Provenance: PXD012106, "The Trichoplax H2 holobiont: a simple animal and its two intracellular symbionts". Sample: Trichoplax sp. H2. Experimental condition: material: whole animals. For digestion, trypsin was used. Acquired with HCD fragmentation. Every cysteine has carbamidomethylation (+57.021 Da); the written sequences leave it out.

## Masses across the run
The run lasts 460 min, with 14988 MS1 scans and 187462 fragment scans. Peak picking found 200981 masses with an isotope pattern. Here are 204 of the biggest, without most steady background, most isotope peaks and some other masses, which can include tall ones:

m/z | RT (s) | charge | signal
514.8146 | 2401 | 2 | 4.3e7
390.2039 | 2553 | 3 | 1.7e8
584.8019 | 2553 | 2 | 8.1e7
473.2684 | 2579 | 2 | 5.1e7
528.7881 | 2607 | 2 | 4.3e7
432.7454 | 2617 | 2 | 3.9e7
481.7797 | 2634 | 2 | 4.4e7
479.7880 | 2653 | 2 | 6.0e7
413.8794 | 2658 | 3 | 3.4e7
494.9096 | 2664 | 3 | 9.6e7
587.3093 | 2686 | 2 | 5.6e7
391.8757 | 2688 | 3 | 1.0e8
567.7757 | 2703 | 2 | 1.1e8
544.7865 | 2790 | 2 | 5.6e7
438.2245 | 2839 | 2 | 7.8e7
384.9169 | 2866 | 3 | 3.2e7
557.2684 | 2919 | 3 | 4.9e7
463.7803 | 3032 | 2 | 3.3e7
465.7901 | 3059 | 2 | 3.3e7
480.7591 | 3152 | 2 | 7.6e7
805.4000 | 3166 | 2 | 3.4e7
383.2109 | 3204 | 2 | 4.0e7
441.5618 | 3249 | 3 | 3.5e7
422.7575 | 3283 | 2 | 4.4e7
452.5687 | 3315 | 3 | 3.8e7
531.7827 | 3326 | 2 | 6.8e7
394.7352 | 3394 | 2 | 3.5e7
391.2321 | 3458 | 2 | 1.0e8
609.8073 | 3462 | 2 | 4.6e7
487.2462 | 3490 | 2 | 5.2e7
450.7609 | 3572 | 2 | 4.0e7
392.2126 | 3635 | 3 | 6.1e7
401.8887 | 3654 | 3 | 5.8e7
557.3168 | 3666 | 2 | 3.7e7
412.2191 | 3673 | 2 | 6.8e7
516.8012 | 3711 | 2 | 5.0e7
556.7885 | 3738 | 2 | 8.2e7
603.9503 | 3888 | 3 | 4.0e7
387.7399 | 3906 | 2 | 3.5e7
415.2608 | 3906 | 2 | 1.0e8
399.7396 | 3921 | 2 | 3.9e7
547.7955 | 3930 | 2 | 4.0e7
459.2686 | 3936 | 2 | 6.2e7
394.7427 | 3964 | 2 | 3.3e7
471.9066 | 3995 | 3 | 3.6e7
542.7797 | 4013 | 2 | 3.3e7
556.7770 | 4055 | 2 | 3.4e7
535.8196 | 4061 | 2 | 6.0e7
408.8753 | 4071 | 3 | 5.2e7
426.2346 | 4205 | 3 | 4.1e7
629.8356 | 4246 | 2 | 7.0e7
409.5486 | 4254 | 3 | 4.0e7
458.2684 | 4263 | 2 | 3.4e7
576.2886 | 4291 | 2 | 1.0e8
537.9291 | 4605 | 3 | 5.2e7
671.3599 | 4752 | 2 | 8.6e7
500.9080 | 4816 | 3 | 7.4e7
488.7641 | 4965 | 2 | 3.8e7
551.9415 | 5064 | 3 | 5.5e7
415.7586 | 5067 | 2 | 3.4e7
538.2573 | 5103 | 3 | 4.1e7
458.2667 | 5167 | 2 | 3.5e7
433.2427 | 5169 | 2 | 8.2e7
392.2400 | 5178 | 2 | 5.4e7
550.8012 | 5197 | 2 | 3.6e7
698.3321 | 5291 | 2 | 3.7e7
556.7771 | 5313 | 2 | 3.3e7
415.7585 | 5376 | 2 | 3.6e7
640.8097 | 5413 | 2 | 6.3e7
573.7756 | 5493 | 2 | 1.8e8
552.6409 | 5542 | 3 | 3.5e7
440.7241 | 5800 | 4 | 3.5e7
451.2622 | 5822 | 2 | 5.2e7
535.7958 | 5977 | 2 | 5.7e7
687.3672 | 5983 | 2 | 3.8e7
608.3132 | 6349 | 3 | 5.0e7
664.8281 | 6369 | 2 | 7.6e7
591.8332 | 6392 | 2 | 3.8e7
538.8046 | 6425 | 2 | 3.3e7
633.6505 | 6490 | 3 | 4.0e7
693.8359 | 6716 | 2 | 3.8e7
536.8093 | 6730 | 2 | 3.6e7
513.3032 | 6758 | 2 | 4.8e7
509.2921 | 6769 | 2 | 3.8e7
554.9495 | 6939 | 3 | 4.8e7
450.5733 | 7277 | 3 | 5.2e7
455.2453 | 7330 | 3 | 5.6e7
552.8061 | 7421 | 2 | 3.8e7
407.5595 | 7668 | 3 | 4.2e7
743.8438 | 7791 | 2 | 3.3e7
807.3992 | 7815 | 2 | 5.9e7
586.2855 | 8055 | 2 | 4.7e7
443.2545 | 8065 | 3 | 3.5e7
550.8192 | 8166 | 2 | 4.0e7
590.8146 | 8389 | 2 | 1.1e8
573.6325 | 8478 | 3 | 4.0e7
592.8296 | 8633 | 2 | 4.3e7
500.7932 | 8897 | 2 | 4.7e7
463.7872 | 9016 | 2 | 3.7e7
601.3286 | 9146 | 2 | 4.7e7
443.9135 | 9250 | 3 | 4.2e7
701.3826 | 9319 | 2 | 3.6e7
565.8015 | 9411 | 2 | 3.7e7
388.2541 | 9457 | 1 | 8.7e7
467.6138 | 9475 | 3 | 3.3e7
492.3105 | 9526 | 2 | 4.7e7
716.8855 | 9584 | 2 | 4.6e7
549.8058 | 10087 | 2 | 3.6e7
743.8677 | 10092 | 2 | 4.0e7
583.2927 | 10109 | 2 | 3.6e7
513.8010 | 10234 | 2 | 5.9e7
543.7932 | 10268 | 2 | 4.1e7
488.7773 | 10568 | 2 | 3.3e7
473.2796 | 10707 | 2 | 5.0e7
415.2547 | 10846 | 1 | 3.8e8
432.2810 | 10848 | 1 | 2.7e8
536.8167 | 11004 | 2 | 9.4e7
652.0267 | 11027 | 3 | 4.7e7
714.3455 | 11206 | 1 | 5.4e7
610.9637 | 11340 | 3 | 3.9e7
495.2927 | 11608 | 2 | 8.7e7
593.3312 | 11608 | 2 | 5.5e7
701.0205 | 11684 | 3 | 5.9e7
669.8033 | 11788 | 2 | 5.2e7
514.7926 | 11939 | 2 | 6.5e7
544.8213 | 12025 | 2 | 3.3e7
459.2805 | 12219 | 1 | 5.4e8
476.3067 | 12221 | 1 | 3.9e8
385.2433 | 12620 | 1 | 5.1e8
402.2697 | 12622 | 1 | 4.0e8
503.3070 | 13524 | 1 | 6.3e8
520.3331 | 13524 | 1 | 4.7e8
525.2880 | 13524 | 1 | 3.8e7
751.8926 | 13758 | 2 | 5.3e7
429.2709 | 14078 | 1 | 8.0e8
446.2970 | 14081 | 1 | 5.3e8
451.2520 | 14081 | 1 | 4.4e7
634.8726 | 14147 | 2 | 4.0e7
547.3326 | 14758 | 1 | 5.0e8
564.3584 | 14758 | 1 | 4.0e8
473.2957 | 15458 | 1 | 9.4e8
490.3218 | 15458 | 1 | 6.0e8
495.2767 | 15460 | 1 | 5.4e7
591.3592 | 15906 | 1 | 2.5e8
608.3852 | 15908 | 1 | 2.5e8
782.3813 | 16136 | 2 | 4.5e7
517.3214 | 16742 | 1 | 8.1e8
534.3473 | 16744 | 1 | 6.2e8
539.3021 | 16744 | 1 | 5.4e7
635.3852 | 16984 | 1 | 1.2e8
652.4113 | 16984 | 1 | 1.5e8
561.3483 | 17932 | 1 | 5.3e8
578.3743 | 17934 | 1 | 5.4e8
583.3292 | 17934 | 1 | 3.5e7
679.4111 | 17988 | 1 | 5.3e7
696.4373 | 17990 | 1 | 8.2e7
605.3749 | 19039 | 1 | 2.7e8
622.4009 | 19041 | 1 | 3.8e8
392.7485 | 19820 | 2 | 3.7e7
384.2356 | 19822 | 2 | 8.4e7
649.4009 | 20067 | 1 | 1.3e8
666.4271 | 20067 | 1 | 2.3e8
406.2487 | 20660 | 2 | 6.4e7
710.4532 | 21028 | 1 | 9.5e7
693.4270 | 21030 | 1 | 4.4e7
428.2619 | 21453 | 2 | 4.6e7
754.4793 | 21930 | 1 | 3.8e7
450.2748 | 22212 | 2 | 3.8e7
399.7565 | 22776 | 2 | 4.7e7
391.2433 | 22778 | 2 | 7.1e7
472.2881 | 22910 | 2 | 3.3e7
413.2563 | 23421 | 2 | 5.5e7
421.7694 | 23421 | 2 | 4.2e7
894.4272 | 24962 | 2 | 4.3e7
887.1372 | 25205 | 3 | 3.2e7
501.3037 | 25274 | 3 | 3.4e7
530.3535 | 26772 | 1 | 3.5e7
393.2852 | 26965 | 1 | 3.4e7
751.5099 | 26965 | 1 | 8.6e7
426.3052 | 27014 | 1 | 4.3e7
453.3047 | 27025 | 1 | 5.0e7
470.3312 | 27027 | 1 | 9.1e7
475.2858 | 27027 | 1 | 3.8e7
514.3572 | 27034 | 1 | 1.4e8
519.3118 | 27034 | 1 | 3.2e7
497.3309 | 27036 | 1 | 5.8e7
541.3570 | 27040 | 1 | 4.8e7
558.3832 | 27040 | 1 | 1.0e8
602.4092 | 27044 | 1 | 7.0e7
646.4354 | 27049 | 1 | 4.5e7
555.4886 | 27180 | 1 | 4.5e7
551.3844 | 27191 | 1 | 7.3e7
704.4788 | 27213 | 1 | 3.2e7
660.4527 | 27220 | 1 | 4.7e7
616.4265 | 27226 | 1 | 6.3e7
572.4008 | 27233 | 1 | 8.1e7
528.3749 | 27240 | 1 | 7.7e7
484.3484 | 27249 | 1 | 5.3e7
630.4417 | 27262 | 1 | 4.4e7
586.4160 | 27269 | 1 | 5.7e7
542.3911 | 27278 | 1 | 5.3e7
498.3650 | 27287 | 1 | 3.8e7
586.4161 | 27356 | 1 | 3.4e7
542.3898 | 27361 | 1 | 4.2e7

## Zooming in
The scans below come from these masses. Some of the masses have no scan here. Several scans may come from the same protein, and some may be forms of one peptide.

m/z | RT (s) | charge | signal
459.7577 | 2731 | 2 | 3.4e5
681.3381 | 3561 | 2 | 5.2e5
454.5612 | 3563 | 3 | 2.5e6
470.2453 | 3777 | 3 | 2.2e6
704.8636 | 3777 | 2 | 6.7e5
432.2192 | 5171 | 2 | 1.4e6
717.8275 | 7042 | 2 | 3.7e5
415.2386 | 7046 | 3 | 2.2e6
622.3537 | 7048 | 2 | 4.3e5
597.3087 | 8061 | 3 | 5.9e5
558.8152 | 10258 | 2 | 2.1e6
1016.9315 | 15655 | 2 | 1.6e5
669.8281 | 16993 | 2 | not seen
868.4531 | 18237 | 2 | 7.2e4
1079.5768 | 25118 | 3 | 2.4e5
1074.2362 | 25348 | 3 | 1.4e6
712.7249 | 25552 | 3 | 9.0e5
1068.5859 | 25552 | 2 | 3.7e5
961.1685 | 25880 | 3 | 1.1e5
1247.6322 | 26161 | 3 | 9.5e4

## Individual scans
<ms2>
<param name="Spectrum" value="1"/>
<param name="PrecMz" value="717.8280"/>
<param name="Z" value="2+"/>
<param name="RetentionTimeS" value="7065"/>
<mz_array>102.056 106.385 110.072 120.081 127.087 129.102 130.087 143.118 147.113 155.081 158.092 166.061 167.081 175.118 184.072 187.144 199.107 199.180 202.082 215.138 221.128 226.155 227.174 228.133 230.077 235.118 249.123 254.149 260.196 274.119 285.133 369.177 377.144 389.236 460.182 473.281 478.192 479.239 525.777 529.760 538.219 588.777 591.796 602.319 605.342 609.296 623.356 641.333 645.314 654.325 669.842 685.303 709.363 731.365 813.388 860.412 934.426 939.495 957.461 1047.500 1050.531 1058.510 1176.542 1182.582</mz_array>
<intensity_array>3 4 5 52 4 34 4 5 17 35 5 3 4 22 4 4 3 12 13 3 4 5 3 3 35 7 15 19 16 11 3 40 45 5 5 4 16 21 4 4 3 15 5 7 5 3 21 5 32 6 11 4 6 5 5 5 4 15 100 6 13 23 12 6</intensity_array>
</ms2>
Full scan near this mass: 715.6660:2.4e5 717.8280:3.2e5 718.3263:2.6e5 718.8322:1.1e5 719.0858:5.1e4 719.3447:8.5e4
Likeliest peptide: NDFTPEEEAQVR (0.99)
Source protein: Skp1-related protein (TRIADDRAFT_63284, B3RW23, Trichoplax adhaerens)
Fragment ions:
mz,ion
102.06,imm(E)
120.08,imm(F)
158.09,y1-NH3
175.12,y1
199.11,internal TP
202.08,a2
221.13,internal FT-CO
228.13,internal QV
230.08,b2
249.12,internal FT
377.14,b3
460.18,b4-H2O
473.28,y4
478.19,b4
479.24,y8^2
529.76,y9^2
602.32,y5
731.37,y6
860.41,y7
957.46,y8
1058.51,y9

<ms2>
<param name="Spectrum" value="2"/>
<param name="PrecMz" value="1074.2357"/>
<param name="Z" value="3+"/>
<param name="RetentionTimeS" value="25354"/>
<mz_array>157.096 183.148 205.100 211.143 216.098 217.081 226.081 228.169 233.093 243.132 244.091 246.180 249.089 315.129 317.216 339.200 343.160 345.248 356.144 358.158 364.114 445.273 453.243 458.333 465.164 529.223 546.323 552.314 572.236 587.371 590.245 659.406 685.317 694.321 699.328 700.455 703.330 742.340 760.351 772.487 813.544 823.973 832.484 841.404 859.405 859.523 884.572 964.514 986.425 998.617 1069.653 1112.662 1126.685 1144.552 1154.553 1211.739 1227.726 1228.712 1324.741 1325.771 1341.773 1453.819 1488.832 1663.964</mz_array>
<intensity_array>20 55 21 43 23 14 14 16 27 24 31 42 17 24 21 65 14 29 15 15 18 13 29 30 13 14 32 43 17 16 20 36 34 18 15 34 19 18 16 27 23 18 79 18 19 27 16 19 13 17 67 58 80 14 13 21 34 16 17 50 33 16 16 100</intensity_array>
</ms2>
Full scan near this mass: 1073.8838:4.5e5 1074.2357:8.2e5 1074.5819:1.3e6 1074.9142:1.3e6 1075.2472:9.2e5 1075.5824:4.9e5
Likeliest peptide: TMLEDLGVGEVNEAVPLQNVNNAILELVVK (0.90)
Source protein: Skp1-related protein (TRIADDRAFT_63284, B3RW23, Trichoplax adhaerens)
Fragment ions:
mz,ion
157.10,internal GV
183.15,internal PL-CO
205.10,a2
211.14,internal PL
216.10,internal NE-CO
226.08,internal NE-H2O
228.17,y2-H2O
233.09,b2
243.13,internal LE
244.09,internal NE
246.18,y2
315.13,internal NEA
339.20,internal PLQ
343.16,internal EVN
345.25,y3
358.16,internal LED
453.24,internal PLQN
458.33,y4
552.31,internal PLQNV
572.24,b5-H2O
587.37,y5
590.25,b5
685.32,b6-H2O
700.46,y6
703.33,b6
742.34,b7-H2O
760.35,b7
813.54,y7
823.97,y15-NH3^2
832.48,y15^2
841.40,b8-H2O
859.41,b8
884.57,y8
998.62,y9
1112.66,y10
1144.55,b11
1211.74,y11
1325.77,y12
1453.82,y13
1663.96,y15
Another precursor seems to contribute: SEM(+15.99)TPEELAKVEEELFNTGPLSILTQAVK (3+, m/z 1073.88): b2 217.08, y3 317.22, b3 364.11, y4 445.27, b4 465.16, y5 546.32, y6 659.41, y7 772.49, y8 859.52, y10 1069.65, y12 1227.73, y13 1341.77, y14 1488.83

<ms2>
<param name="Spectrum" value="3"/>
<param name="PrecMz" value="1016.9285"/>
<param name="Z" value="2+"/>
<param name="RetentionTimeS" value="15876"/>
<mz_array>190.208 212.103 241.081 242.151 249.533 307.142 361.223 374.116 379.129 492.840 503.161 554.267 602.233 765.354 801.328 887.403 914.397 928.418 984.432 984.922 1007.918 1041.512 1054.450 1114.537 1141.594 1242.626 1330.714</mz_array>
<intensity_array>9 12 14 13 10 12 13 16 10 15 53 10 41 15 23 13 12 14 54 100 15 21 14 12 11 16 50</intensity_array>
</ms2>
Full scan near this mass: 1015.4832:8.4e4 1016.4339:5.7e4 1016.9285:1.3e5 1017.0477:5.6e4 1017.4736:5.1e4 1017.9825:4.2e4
Likeliest peptide: not identified

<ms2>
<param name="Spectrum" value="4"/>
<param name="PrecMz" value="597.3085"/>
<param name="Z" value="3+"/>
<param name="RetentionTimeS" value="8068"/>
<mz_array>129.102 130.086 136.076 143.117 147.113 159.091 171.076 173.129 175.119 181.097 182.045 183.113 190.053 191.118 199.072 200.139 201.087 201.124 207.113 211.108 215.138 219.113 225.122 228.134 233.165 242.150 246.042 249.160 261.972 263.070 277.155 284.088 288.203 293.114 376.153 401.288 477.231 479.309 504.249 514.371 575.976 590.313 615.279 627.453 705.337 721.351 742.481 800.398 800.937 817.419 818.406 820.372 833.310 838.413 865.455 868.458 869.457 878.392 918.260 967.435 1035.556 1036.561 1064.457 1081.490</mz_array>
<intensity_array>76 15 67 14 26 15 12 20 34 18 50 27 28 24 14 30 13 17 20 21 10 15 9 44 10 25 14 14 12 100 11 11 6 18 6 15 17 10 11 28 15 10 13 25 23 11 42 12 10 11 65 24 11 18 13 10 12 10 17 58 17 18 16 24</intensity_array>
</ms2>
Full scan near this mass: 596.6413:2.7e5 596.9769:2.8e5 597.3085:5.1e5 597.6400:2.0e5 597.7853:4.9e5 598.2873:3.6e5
Likeliest peptide: (+42.01)-M(+15.99)DNKGNDSKDIIILR (0.90)
Source protein: Skp1-related protein (TRIADDRAFT_63284, B3RW23, Trichoplax adhaerens)
Fragment ions:
mz,ion
175.12,y1
190.05,b1
288.20,y2
401.29,y3
479.31,y8^2
514.37,y4
575.98,p-CH4SO^3
627.45,y5
742.48,y6
800.94,y14^2
833.31,b7
Another precursor seems to contribute: INFDDINSEK (2+, m/z 597.79): y1 147.11, b2 228.13, y4 477.23, y5 590.31, y6 705.34, y7 820.37, y8 967.44

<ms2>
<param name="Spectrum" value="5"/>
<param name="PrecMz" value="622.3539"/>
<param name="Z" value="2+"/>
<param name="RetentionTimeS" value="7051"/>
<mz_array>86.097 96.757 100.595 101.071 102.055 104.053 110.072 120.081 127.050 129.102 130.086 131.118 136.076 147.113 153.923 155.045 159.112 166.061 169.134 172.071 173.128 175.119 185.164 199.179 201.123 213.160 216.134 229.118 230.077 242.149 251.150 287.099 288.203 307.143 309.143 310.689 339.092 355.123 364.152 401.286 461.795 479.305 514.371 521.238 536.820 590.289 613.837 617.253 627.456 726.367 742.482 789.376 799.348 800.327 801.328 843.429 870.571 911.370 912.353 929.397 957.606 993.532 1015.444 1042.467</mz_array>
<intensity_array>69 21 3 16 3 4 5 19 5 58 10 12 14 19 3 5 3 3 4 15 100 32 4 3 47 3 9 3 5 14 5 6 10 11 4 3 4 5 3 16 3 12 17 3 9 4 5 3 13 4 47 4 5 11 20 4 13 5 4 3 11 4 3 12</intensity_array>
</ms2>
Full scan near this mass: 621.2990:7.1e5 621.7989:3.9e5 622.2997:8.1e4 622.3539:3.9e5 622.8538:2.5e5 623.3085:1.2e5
Relative to scan 4, this peptide measures about 546.21 Da lighter. Shared peaks include that scan's y1, y2, y3, y4, y5, y6 and y8^2. Shifted by that mass: scan 4's b7 to 287.10 (b3 here).
Likeliest peptide: GNDSKDIIILR (0.99)
Source protein: Skp1-related protein (TRIADDRAFT_63284, B3RW23, Trichoplax adhaerens)
Fragment ions:
mz,ion
86.10,imm(L/I)
155.05,b2-NH3
172.07,b2
175.12,y1
287.10,b3
288.20,y2
401.29,y3
479.31,y8^2
514.37,y4
536.82,y9^2
613.84,p-NH3^2
617.25,b6
627.46,y5
742.48,y6
870.57,y7
957.61,y8

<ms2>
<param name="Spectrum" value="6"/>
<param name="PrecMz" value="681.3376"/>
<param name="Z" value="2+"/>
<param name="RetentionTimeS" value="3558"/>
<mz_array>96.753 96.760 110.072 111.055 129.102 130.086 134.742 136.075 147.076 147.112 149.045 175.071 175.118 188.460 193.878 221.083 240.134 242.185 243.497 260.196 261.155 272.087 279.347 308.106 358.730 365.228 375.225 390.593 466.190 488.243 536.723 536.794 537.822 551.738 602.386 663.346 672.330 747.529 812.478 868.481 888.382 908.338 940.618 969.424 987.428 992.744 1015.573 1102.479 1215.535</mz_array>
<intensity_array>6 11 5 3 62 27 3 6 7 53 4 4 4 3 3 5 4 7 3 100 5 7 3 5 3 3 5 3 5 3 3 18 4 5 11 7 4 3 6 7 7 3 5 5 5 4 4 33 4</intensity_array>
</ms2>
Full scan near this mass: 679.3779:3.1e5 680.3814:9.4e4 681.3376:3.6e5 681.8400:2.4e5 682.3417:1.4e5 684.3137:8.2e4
Likeliest peptide: SSDGFEHKVDIK (0.99)
Source protein: Skp1-related protein (TRIADDRAFT_63284, B3RW23, Trichoplax adhaerens)
Fragment ions:
mz,ion
110.07,imm(H)
129.10,y1-H2O
130.09,y1-NH3
147.08,a2
147.11,y1
175.07,b2
242.19,y2-H2O
260.20,y2
272.09,b3-H2O
365.23,internal HKV
375.23,y3
536.79,y9^2
551.74,b10^2
602.39,y5
672.33,p-H2O^2
868.48,y7
888.38,b8
1102.48,b10

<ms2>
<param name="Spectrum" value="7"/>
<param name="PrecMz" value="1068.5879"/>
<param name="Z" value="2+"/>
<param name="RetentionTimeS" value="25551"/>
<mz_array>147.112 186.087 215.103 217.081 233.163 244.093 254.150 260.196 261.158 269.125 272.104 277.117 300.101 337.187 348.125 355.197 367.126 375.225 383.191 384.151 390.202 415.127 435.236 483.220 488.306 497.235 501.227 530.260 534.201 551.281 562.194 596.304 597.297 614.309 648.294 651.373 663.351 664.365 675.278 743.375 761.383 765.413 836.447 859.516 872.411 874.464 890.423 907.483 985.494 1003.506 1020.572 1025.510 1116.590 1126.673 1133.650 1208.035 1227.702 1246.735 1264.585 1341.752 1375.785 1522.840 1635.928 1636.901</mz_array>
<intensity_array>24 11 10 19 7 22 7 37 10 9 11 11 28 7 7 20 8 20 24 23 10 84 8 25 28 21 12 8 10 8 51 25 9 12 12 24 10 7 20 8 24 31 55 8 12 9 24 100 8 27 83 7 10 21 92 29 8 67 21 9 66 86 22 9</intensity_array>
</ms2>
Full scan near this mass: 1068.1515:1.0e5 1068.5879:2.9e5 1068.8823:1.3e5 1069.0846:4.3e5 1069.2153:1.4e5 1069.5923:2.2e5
Likeliest peptide: VDQGTLFEIILAANYLDIK (0.99)
Source protein: Skp1-related protein (TRIADDRAFT_63284, B3RW23, Trichoplax adhaerens)
Fragment ions:
mz,ion
147.11,y1
186.09,internal QG
215.10,b2
233.16,internal LF-CO
244.09,internal DQ
260.20,y2
261.16,internal LF
277.12,internal FE
375.23,y3
390.20,internal LFE
483.22,b5-H2O
488.31,y4
501.23,b5
596.30,b6-H2O
614.31,b6
651.37,y5
743.38,b7-H2O
761.38,b7
765.41,y6
836.45,y7
872.41,b8-H2O
890.42,b8
907.48,y8
985.49,b9-H2O
1003.51,b9
1020.57,y9
1116.59,b10
1133.65,y10
1246.74,y11
1375.79,y12
1522.84,y13
1635.93,y14

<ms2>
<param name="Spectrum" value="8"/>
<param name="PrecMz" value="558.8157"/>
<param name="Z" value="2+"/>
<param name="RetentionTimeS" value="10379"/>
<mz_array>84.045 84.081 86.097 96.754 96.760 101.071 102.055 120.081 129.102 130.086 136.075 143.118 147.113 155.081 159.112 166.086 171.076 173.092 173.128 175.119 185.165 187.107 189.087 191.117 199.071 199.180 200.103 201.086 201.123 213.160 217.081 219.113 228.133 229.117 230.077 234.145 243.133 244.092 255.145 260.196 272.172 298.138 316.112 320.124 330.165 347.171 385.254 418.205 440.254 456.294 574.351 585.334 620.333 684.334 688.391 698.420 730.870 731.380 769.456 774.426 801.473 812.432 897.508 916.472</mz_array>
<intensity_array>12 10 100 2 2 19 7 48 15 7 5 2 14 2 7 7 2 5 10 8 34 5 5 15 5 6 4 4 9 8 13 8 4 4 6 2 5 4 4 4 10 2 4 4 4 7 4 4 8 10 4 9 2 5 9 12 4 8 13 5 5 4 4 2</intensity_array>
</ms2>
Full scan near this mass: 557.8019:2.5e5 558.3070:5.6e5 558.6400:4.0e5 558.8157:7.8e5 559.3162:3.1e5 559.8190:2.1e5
Likeliest peptide: ESVLNLNISK (0.95)
Source protein: Oxidoreductase NAD-binding domain-containing protein 1 (TRIADDRAFT_54035, B3RQX6, Trichoplax adhaerens)
Fragment ions:
mz,ion
84.05,imm(E-H2O)
84.08,imm(K-NH3)
86.10,imm(L/I)
102.06,a1
129.10,y1-H2O
130.09,y1-NH3
147.11,y1
189.09,a2
199.07,b2-H2O
217.08,b2
234.15,y2
298.14,b3-H2O
574.35,y5
688.39,y6
801.47,y7
Another precursor seems to contribute: FAQALEALPR (2+, m/z 558.31): y1 175.12, b2 219.11, y2 272.17, b3 347.17, y3 385.25, b4 418.21, y4 456.29, y5 585.33, y6 698.42, y7 769.46, y8 897.51

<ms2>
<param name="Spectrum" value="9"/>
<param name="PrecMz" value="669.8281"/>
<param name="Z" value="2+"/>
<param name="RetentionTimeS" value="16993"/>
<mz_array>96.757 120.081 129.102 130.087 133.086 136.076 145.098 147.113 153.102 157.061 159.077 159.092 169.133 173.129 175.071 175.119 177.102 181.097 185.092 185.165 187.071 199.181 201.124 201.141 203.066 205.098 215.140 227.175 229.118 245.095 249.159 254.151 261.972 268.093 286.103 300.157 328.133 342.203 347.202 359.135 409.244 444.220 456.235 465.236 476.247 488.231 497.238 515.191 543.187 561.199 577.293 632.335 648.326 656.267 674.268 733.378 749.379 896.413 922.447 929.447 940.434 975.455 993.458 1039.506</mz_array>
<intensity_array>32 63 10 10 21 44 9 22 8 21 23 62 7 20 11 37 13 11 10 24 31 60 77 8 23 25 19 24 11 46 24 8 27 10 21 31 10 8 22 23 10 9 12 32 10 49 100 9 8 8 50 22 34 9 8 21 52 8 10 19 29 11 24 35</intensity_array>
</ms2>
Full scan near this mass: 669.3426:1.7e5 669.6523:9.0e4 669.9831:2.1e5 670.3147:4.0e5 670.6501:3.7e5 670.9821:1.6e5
Likeliest peptide: DAIVDWTEYVK (0.50)
Source protein: UDP-glucuronosyltransferase (TRIADDRAFT_4490, B3RSU1, Trichoplax adhaerens), if the peptide is right
Fragment ions:
mz,ion
129.10,y1-H2O
130.09,y1-NH3
136.08,imm(Y)
147.11,y1
159.08,a2
159.09,imm(W)
187.07,b2
300.16,b3
409.24,y3
940.43,y7
1039.51,y8

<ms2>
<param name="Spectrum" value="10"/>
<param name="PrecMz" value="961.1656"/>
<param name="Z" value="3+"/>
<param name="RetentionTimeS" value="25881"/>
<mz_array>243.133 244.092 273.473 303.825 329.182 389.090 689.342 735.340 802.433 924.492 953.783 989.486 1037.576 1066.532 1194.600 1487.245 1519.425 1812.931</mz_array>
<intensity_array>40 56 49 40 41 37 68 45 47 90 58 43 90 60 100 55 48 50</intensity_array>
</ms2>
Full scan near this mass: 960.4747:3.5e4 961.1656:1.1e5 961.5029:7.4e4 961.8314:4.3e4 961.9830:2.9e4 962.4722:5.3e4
Likeliest peptide: QLSILEIAFSVADGEIGATYLDQDAIK via the M+1 peak (0.60)
Source protein: Uncharacterized protein (TRIADDRAFT_59077, B3S4G6, Trichoplax adhaerens), if the peptide is right
Fragment ions:
mz,ion
244.09,internal ADG
329.18,b3
689.34,y6
802.43,y7
1066.53,y9
1194.60,y11

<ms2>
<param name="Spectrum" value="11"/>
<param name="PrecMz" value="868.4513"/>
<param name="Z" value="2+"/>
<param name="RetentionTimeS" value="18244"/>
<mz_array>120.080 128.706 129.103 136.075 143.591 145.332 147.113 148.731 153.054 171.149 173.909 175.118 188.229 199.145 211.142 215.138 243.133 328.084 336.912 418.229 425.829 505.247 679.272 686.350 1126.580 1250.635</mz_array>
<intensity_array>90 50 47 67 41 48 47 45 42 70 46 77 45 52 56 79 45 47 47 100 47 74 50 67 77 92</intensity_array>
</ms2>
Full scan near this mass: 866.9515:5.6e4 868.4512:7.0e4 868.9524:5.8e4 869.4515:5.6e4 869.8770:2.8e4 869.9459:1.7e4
Likeliest peptide: no peptide assigned

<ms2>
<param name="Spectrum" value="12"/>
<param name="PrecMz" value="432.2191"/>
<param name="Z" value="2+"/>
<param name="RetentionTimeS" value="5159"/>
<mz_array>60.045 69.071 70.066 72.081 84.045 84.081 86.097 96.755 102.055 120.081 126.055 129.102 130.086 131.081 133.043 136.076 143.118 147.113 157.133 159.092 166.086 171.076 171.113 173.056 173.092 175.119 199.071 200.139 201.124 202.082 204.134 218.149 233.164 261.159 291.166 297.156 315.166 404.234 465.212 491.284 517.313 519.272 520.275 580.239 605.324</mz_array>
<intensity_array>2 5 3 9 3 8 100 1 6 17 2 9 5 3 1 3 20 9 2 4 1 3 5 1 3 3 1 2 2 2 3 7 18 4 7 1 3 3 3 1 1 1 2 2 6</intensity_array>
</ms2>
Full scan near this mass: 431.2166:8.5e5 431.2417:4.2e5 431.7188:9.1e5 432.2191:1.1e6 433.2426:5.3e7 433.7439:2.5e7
Likeliest peptide: GLLDSACK (0.65); ESELWAK via the M+1 peak (0.05)
More than one peptide fits the precursor and some of the fragments.
Source protein: Skp1-related protein (TRIADDRAFT_63284, B3RW23, Trichoplax adhaerens), if the peptide is right
Fragment ions (first sequence):
mz,ion
60.05,imm(S)
84.08,imm(K-NH3)
86.10,imm(L/I)
129.10,y1-H2O
130.09,y1-NH3
133.04,imm(C(cam))
143.12,a2
147.11,y1
171.11,b2
465.21,y4
580.24,y5

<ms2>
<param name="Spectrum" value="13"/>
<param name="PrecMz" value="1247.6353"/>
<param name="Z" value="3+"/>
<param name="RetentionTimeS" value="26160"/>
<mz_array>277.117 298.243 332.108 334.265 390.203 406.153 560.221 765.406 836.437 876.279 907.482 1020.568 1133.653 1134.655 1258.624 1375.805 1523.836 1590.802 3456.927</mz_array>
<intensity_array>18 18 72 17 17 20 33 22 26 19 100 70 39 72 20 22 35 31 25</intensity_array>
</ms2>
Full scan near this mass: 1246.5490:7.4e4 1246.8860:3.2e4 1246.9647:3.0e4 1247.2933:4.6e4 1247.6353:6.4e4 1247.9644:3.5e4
Likeliest peptide: TDDIDPWDQEFLKVDQGTLFEIILAANYLDIK via the M+2 peak (0.85)
Source protein: Skp1-related protein (TRIADDRAFT_63284, B3RW23, Trichoplax adhaerens)
Fragment ions:
mz,ion
277.12,internal EF
332.11,b3
390.20,internal EFL
560.22,b5
765.41,y6
836.44,y7
907.48,y8
1020.57,y9
1133.65,y10
1134.66,y10 13C
1375.81,y12

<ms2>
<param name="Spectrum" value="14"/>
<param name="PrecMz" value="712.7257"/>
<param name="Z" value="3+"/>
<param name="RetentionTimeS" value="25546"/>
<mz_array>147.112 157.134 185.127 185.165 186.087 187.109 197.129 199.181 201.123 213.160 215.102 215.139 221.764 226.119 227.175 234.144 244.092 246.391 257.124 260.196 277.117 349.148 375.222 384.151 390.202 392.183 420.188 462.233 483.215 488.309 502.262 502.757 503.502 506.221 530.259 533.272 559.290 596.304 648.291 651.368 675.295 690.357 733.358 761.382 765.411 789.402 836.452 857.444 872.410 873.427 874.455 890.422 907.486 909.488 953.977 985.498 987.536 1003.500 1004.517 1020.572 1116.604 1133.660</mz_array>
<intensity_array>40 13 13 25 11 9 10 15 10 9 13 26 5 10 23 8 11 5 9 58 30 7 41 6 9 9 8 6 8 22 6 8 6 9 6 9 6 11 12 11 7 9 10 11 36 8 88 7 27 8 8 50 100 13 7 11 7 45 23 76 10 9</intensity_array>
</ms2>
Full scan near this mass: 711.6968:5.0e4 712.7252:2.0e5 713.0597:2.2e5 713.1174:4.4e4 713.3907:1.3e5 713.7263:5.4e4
The same neutral mass as scan 7, at another charge and at about the same time. Shared peaks include scan 7's y3, y4, y5, y6, y7, y8, y9 and y10.
Likeliest peptide: VDQGTLFEIILAANYLDIK (0.99)
Source protein: Skp1-related protein (TRIADDRAFT_63284, B3RW23, Trichoplax adhaerens)
Fragment ions:
mz,ion
147.11,y1
157.13,internal LA-CO
185.13,internal LA
186.09,internal QG
187.11,a2
197.13,internal TL-H2O
199.18,internal II-CO
215.10,b2
215.14,internal TL
227.18,internal II
244.09,internal DQ
257.12,internal AAN
260.20,y2
277.12,internal FE
349.15,internal ANY
375.22,y3
390.20,internal LFE
392.18,internal YLD
420.19,internal AANY
462.23,internal ANYL
483.22,b5-H2O
488.31,y4
506.22,internal NYLD
596.30,b6-H2O
651.37,y5
761.38,b7
765.41,y6
836.45,y7
872.41,b8-H2O
890.42,b8
907.49,y8
985.50,b9-H2O
1003.50,b9
1020.57,y9
1116.60,b10
1133.66,y10

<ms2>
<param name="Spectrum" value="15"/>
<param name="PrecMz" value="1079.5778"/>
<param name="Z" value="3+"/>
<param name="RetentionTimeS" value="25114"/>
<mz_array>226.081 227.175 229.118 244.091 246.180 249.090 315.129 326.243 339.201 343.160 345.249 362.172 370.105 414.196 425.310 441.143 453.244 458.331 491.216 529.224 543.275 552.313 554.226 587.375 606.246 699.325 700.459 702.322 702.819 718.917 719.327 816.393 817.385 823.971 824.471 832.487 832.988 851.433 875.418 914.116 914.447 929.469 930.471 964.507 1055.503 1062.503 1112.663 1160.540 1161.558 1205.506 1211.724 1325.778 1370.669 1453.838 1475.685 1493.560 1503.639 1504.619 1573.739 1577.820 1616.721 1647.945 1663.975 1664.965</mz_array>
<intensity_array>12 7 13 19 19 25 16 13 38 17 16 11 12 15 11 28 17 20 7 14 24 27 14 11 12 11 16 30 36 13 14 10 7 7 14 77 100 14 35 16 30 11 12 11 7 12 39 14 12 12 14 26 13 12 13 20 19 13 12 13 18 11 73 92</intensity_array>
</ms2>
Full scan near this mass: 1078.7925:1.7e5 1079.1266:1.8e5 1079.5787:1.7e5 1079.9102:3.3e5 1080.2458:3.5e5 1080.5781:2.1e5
Against scan 2, the neutral mass is about 16.03 Da heavier. The peaks in common include that scan's y5, y6, y10, y11, y12, y13, y15 and y15^2. Shifted by that mass: scan 2's b8 to 875.42.
Likeliest peptide: TM(+15.99)LEDLGVGEVNEAVPLQNVNNAILELVVK (0.99)
Source protein: Skp1-related protein (TRIADDRAFT_63284, B3RW23, Trichoplax adhaerens)
Fragment ions:
mz,ion
246.18,y2
249.09,b2
315.13,internal NEA
339.20,internal PLQ
343.16,internal EVN
345.25,y3
362.17,b3
414.20,internal VNEA
453.24,internal PLQN
458.33,y4
491.22,b4
552.31,internal PLQNV
587.38,y5
606.25,b5
700.46,y6
719.33,b6
823.97,y15-NH3^2
832.49,y15^2
832.99,y15^2 13C
875.42,b8
1112.66,y10
1160.54,b11
1211.72,y11
1325.78,y12
1453.84,y13
1573.74,b15
1663.98,y15
1664.97,y15 13C

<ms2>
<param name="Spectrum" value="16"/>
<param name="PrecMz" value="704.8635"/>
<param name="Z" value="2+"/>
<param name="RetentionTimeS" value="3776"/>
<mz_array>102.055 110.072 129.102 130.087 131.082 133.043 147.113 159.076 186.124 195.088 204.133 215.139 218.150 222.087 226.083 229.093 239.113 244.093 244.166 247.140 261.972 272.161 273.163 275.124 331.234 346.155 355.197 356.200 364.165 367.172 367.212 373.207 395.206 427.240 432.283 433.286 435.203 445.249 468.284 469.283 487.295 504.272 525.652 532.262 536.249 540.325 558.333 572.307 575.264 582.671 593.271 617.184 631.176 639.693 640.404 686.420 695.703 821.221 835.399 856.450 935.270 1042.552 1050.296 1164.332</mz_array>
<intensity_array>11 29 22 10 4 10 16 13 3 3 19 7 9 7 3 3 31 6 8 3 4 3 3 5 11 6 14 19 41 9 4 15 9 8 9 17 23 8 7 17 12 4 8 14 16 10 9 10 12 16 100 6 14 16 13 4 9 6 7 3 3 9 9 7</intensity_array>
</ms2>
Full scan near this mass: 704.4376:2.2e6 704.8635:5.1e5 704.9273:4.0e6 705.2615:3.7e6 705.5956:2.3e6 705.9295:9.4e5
Likeliest peptide: THQSVGNLPDNVK (0.90)
Source protein: UDP-glucuronosyltransferase (TRIADDRAFT_4490, B3RSU1, Trichoplax adhaerens)
Fragment ions:
mz,ion
110.07,imm(H)
129.10,y1-H2O
130.09,y1-NH3
147.11,y1
239.11,b2
367.17,b3
536.25,b5-NH3
572.31,y5
593.27,b6-NH3
856.45,y8
1042.55,y10

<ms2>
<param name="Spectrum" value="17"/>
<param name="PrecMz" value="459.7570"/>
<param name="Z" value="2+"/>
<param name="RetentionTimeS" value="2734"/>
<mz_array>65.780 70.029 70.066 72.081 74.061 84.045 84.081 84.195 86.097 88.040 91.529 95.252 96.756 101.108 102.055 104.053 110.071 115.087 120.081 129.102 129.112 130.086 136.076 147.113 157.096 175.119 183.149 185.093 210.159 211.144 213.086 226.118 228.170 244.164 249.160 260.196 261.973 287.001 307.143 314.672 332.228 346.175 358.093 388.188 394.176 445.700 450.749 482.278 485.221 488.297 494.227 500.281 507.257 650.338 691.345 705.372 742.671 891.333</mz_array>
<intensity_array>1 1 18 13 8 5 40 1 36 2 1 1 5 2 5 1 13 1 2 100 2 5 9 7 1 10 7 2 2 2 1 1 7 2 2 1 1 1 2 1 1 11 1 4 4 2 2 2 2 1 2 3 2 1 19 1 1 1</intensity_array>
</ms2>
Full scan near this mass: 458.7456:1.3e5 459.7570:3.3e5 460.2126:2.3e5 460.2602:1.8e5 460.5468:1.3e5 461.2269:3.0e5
Likeliest peptide: KVPSISCK (0.99)
Source protein: Oxidoreductase NAD-binding domain-containing protein 1 (TRIADDRAFT_54035, B3RQX6, Trichoplax adhaerens)
Fragment ions:
mz,ion
70.07,imm(P)
72.08,imm(V)
84.08,imm(K-NH3)
86.10,imm(L/I)
101.11,a1
129.10,y1-H2O
130.09,y1-NH3
147.11,y1
210.16,b2-H2O
211.14,b2-NH3
228.17,b2
307.14,y2
346.18,y6^2
394.18,y3
450.75,p-H2O^2
507.26,y4
691.35,y6

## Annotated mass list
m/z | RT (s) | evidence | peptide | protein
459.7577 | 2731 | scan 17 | KVPSISCK | Oxidoreductase NAD-binding domain-containing protein 1 (B3RQX6)
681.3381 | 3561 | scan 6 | SSDGFEHKVDIK | Skp1-related protein (B3RW23)
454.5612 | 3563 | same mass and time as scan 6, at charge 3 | SSDGFEHKVDIK | Skp1-related protein (B3RW23)
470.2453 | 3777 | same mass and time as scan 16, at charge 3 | THQSVGNLPDNVK | UDP-glucuronosyltransferase (B3RSU1)
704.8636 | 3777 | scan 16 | THQSVGNLPDNVK | UDP-glucuronosyltransferase (B3RSU1)
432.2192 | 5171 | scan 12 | GLLDSACK (uncertain) | Skp1-related protein (B3RW23), if the peptide is right
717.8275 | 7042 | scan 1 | NDFTPEEEAQVR | Skp1-related protein (B3RW23)
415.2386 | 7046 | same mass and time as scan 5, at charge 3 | GNDSKDIIILR | Skp1-related protein (B3RW23)
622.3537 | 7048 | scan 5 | GNDSKDIIILR | Skp1-related protein (B3RW23)
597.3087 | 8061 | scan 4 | (+42.01)-M(+15.99)DNKGNDSKDIIILR | Skp1-related protein (B3RW23)
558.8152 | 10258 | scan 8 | ESVLNLNISK | Oxidoreductase NAD-binding domain-containing protein 1 (B3RQX6)
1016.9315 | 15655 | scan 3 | not assigned | -
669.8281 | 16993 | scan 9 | DAIVDWTEYVK (only a guess) | UDP-glucuronosyltransferase (B3RSU1), if the peptide is right
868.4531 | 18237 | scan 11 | not assigned | -
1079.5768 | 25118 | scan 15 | TM(+15.99)LEDLGVGEVNEAVPLQNVNNAILELVVK | Skp1-related protein (B3RW23)
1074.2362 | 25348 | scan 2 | TMLEDLGVGEVNEAVPLQNVNNAILELVVK | Skp1-related protein (B3RW23)
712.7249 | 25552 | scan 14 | VDQGTLFEIILAANYLDIK | Skp1-related protein (B3RW23)
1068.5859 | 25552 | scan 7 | VDQGTLFEIILAANYLDIK | Skp1-related protein (B3RW23)
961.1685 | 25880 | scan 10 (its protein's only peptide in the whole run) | QLSILEIAFSVADGEIGATYLDQDAIK via the M+1 peak (uncertain) | Uncharacterized protein (B3S4G6), if the peptide is right (rests on one peptide)
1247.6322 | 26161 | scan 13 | TDDIDPWDQEFLKVDQGTLFEIILAANYLDIK via the M+2 peak | Skp1-related protein (B3RW23)

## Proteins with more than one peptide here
- Scans 1, 2, 4, 5, 6, 7, 13, 14 and 15: 7 peptides of Skp1-related protein (TRIADDRAFT_63284, B3RW23, Trichoplax adhaerens). These scans cover residues 1-27, 37-66, 88-119 and 149-160 of its 169 residues. Scan 12 may belong here too.
- Scans 8 and 17: 2 peptides of Oxidoreductase NAD-binding domain-containing protein 1 (TRIADDRAFT_54035, B3RQX6, Trichoplax adhaerens). These scans cover residues 256-263 and 288-297 of its 332 residues.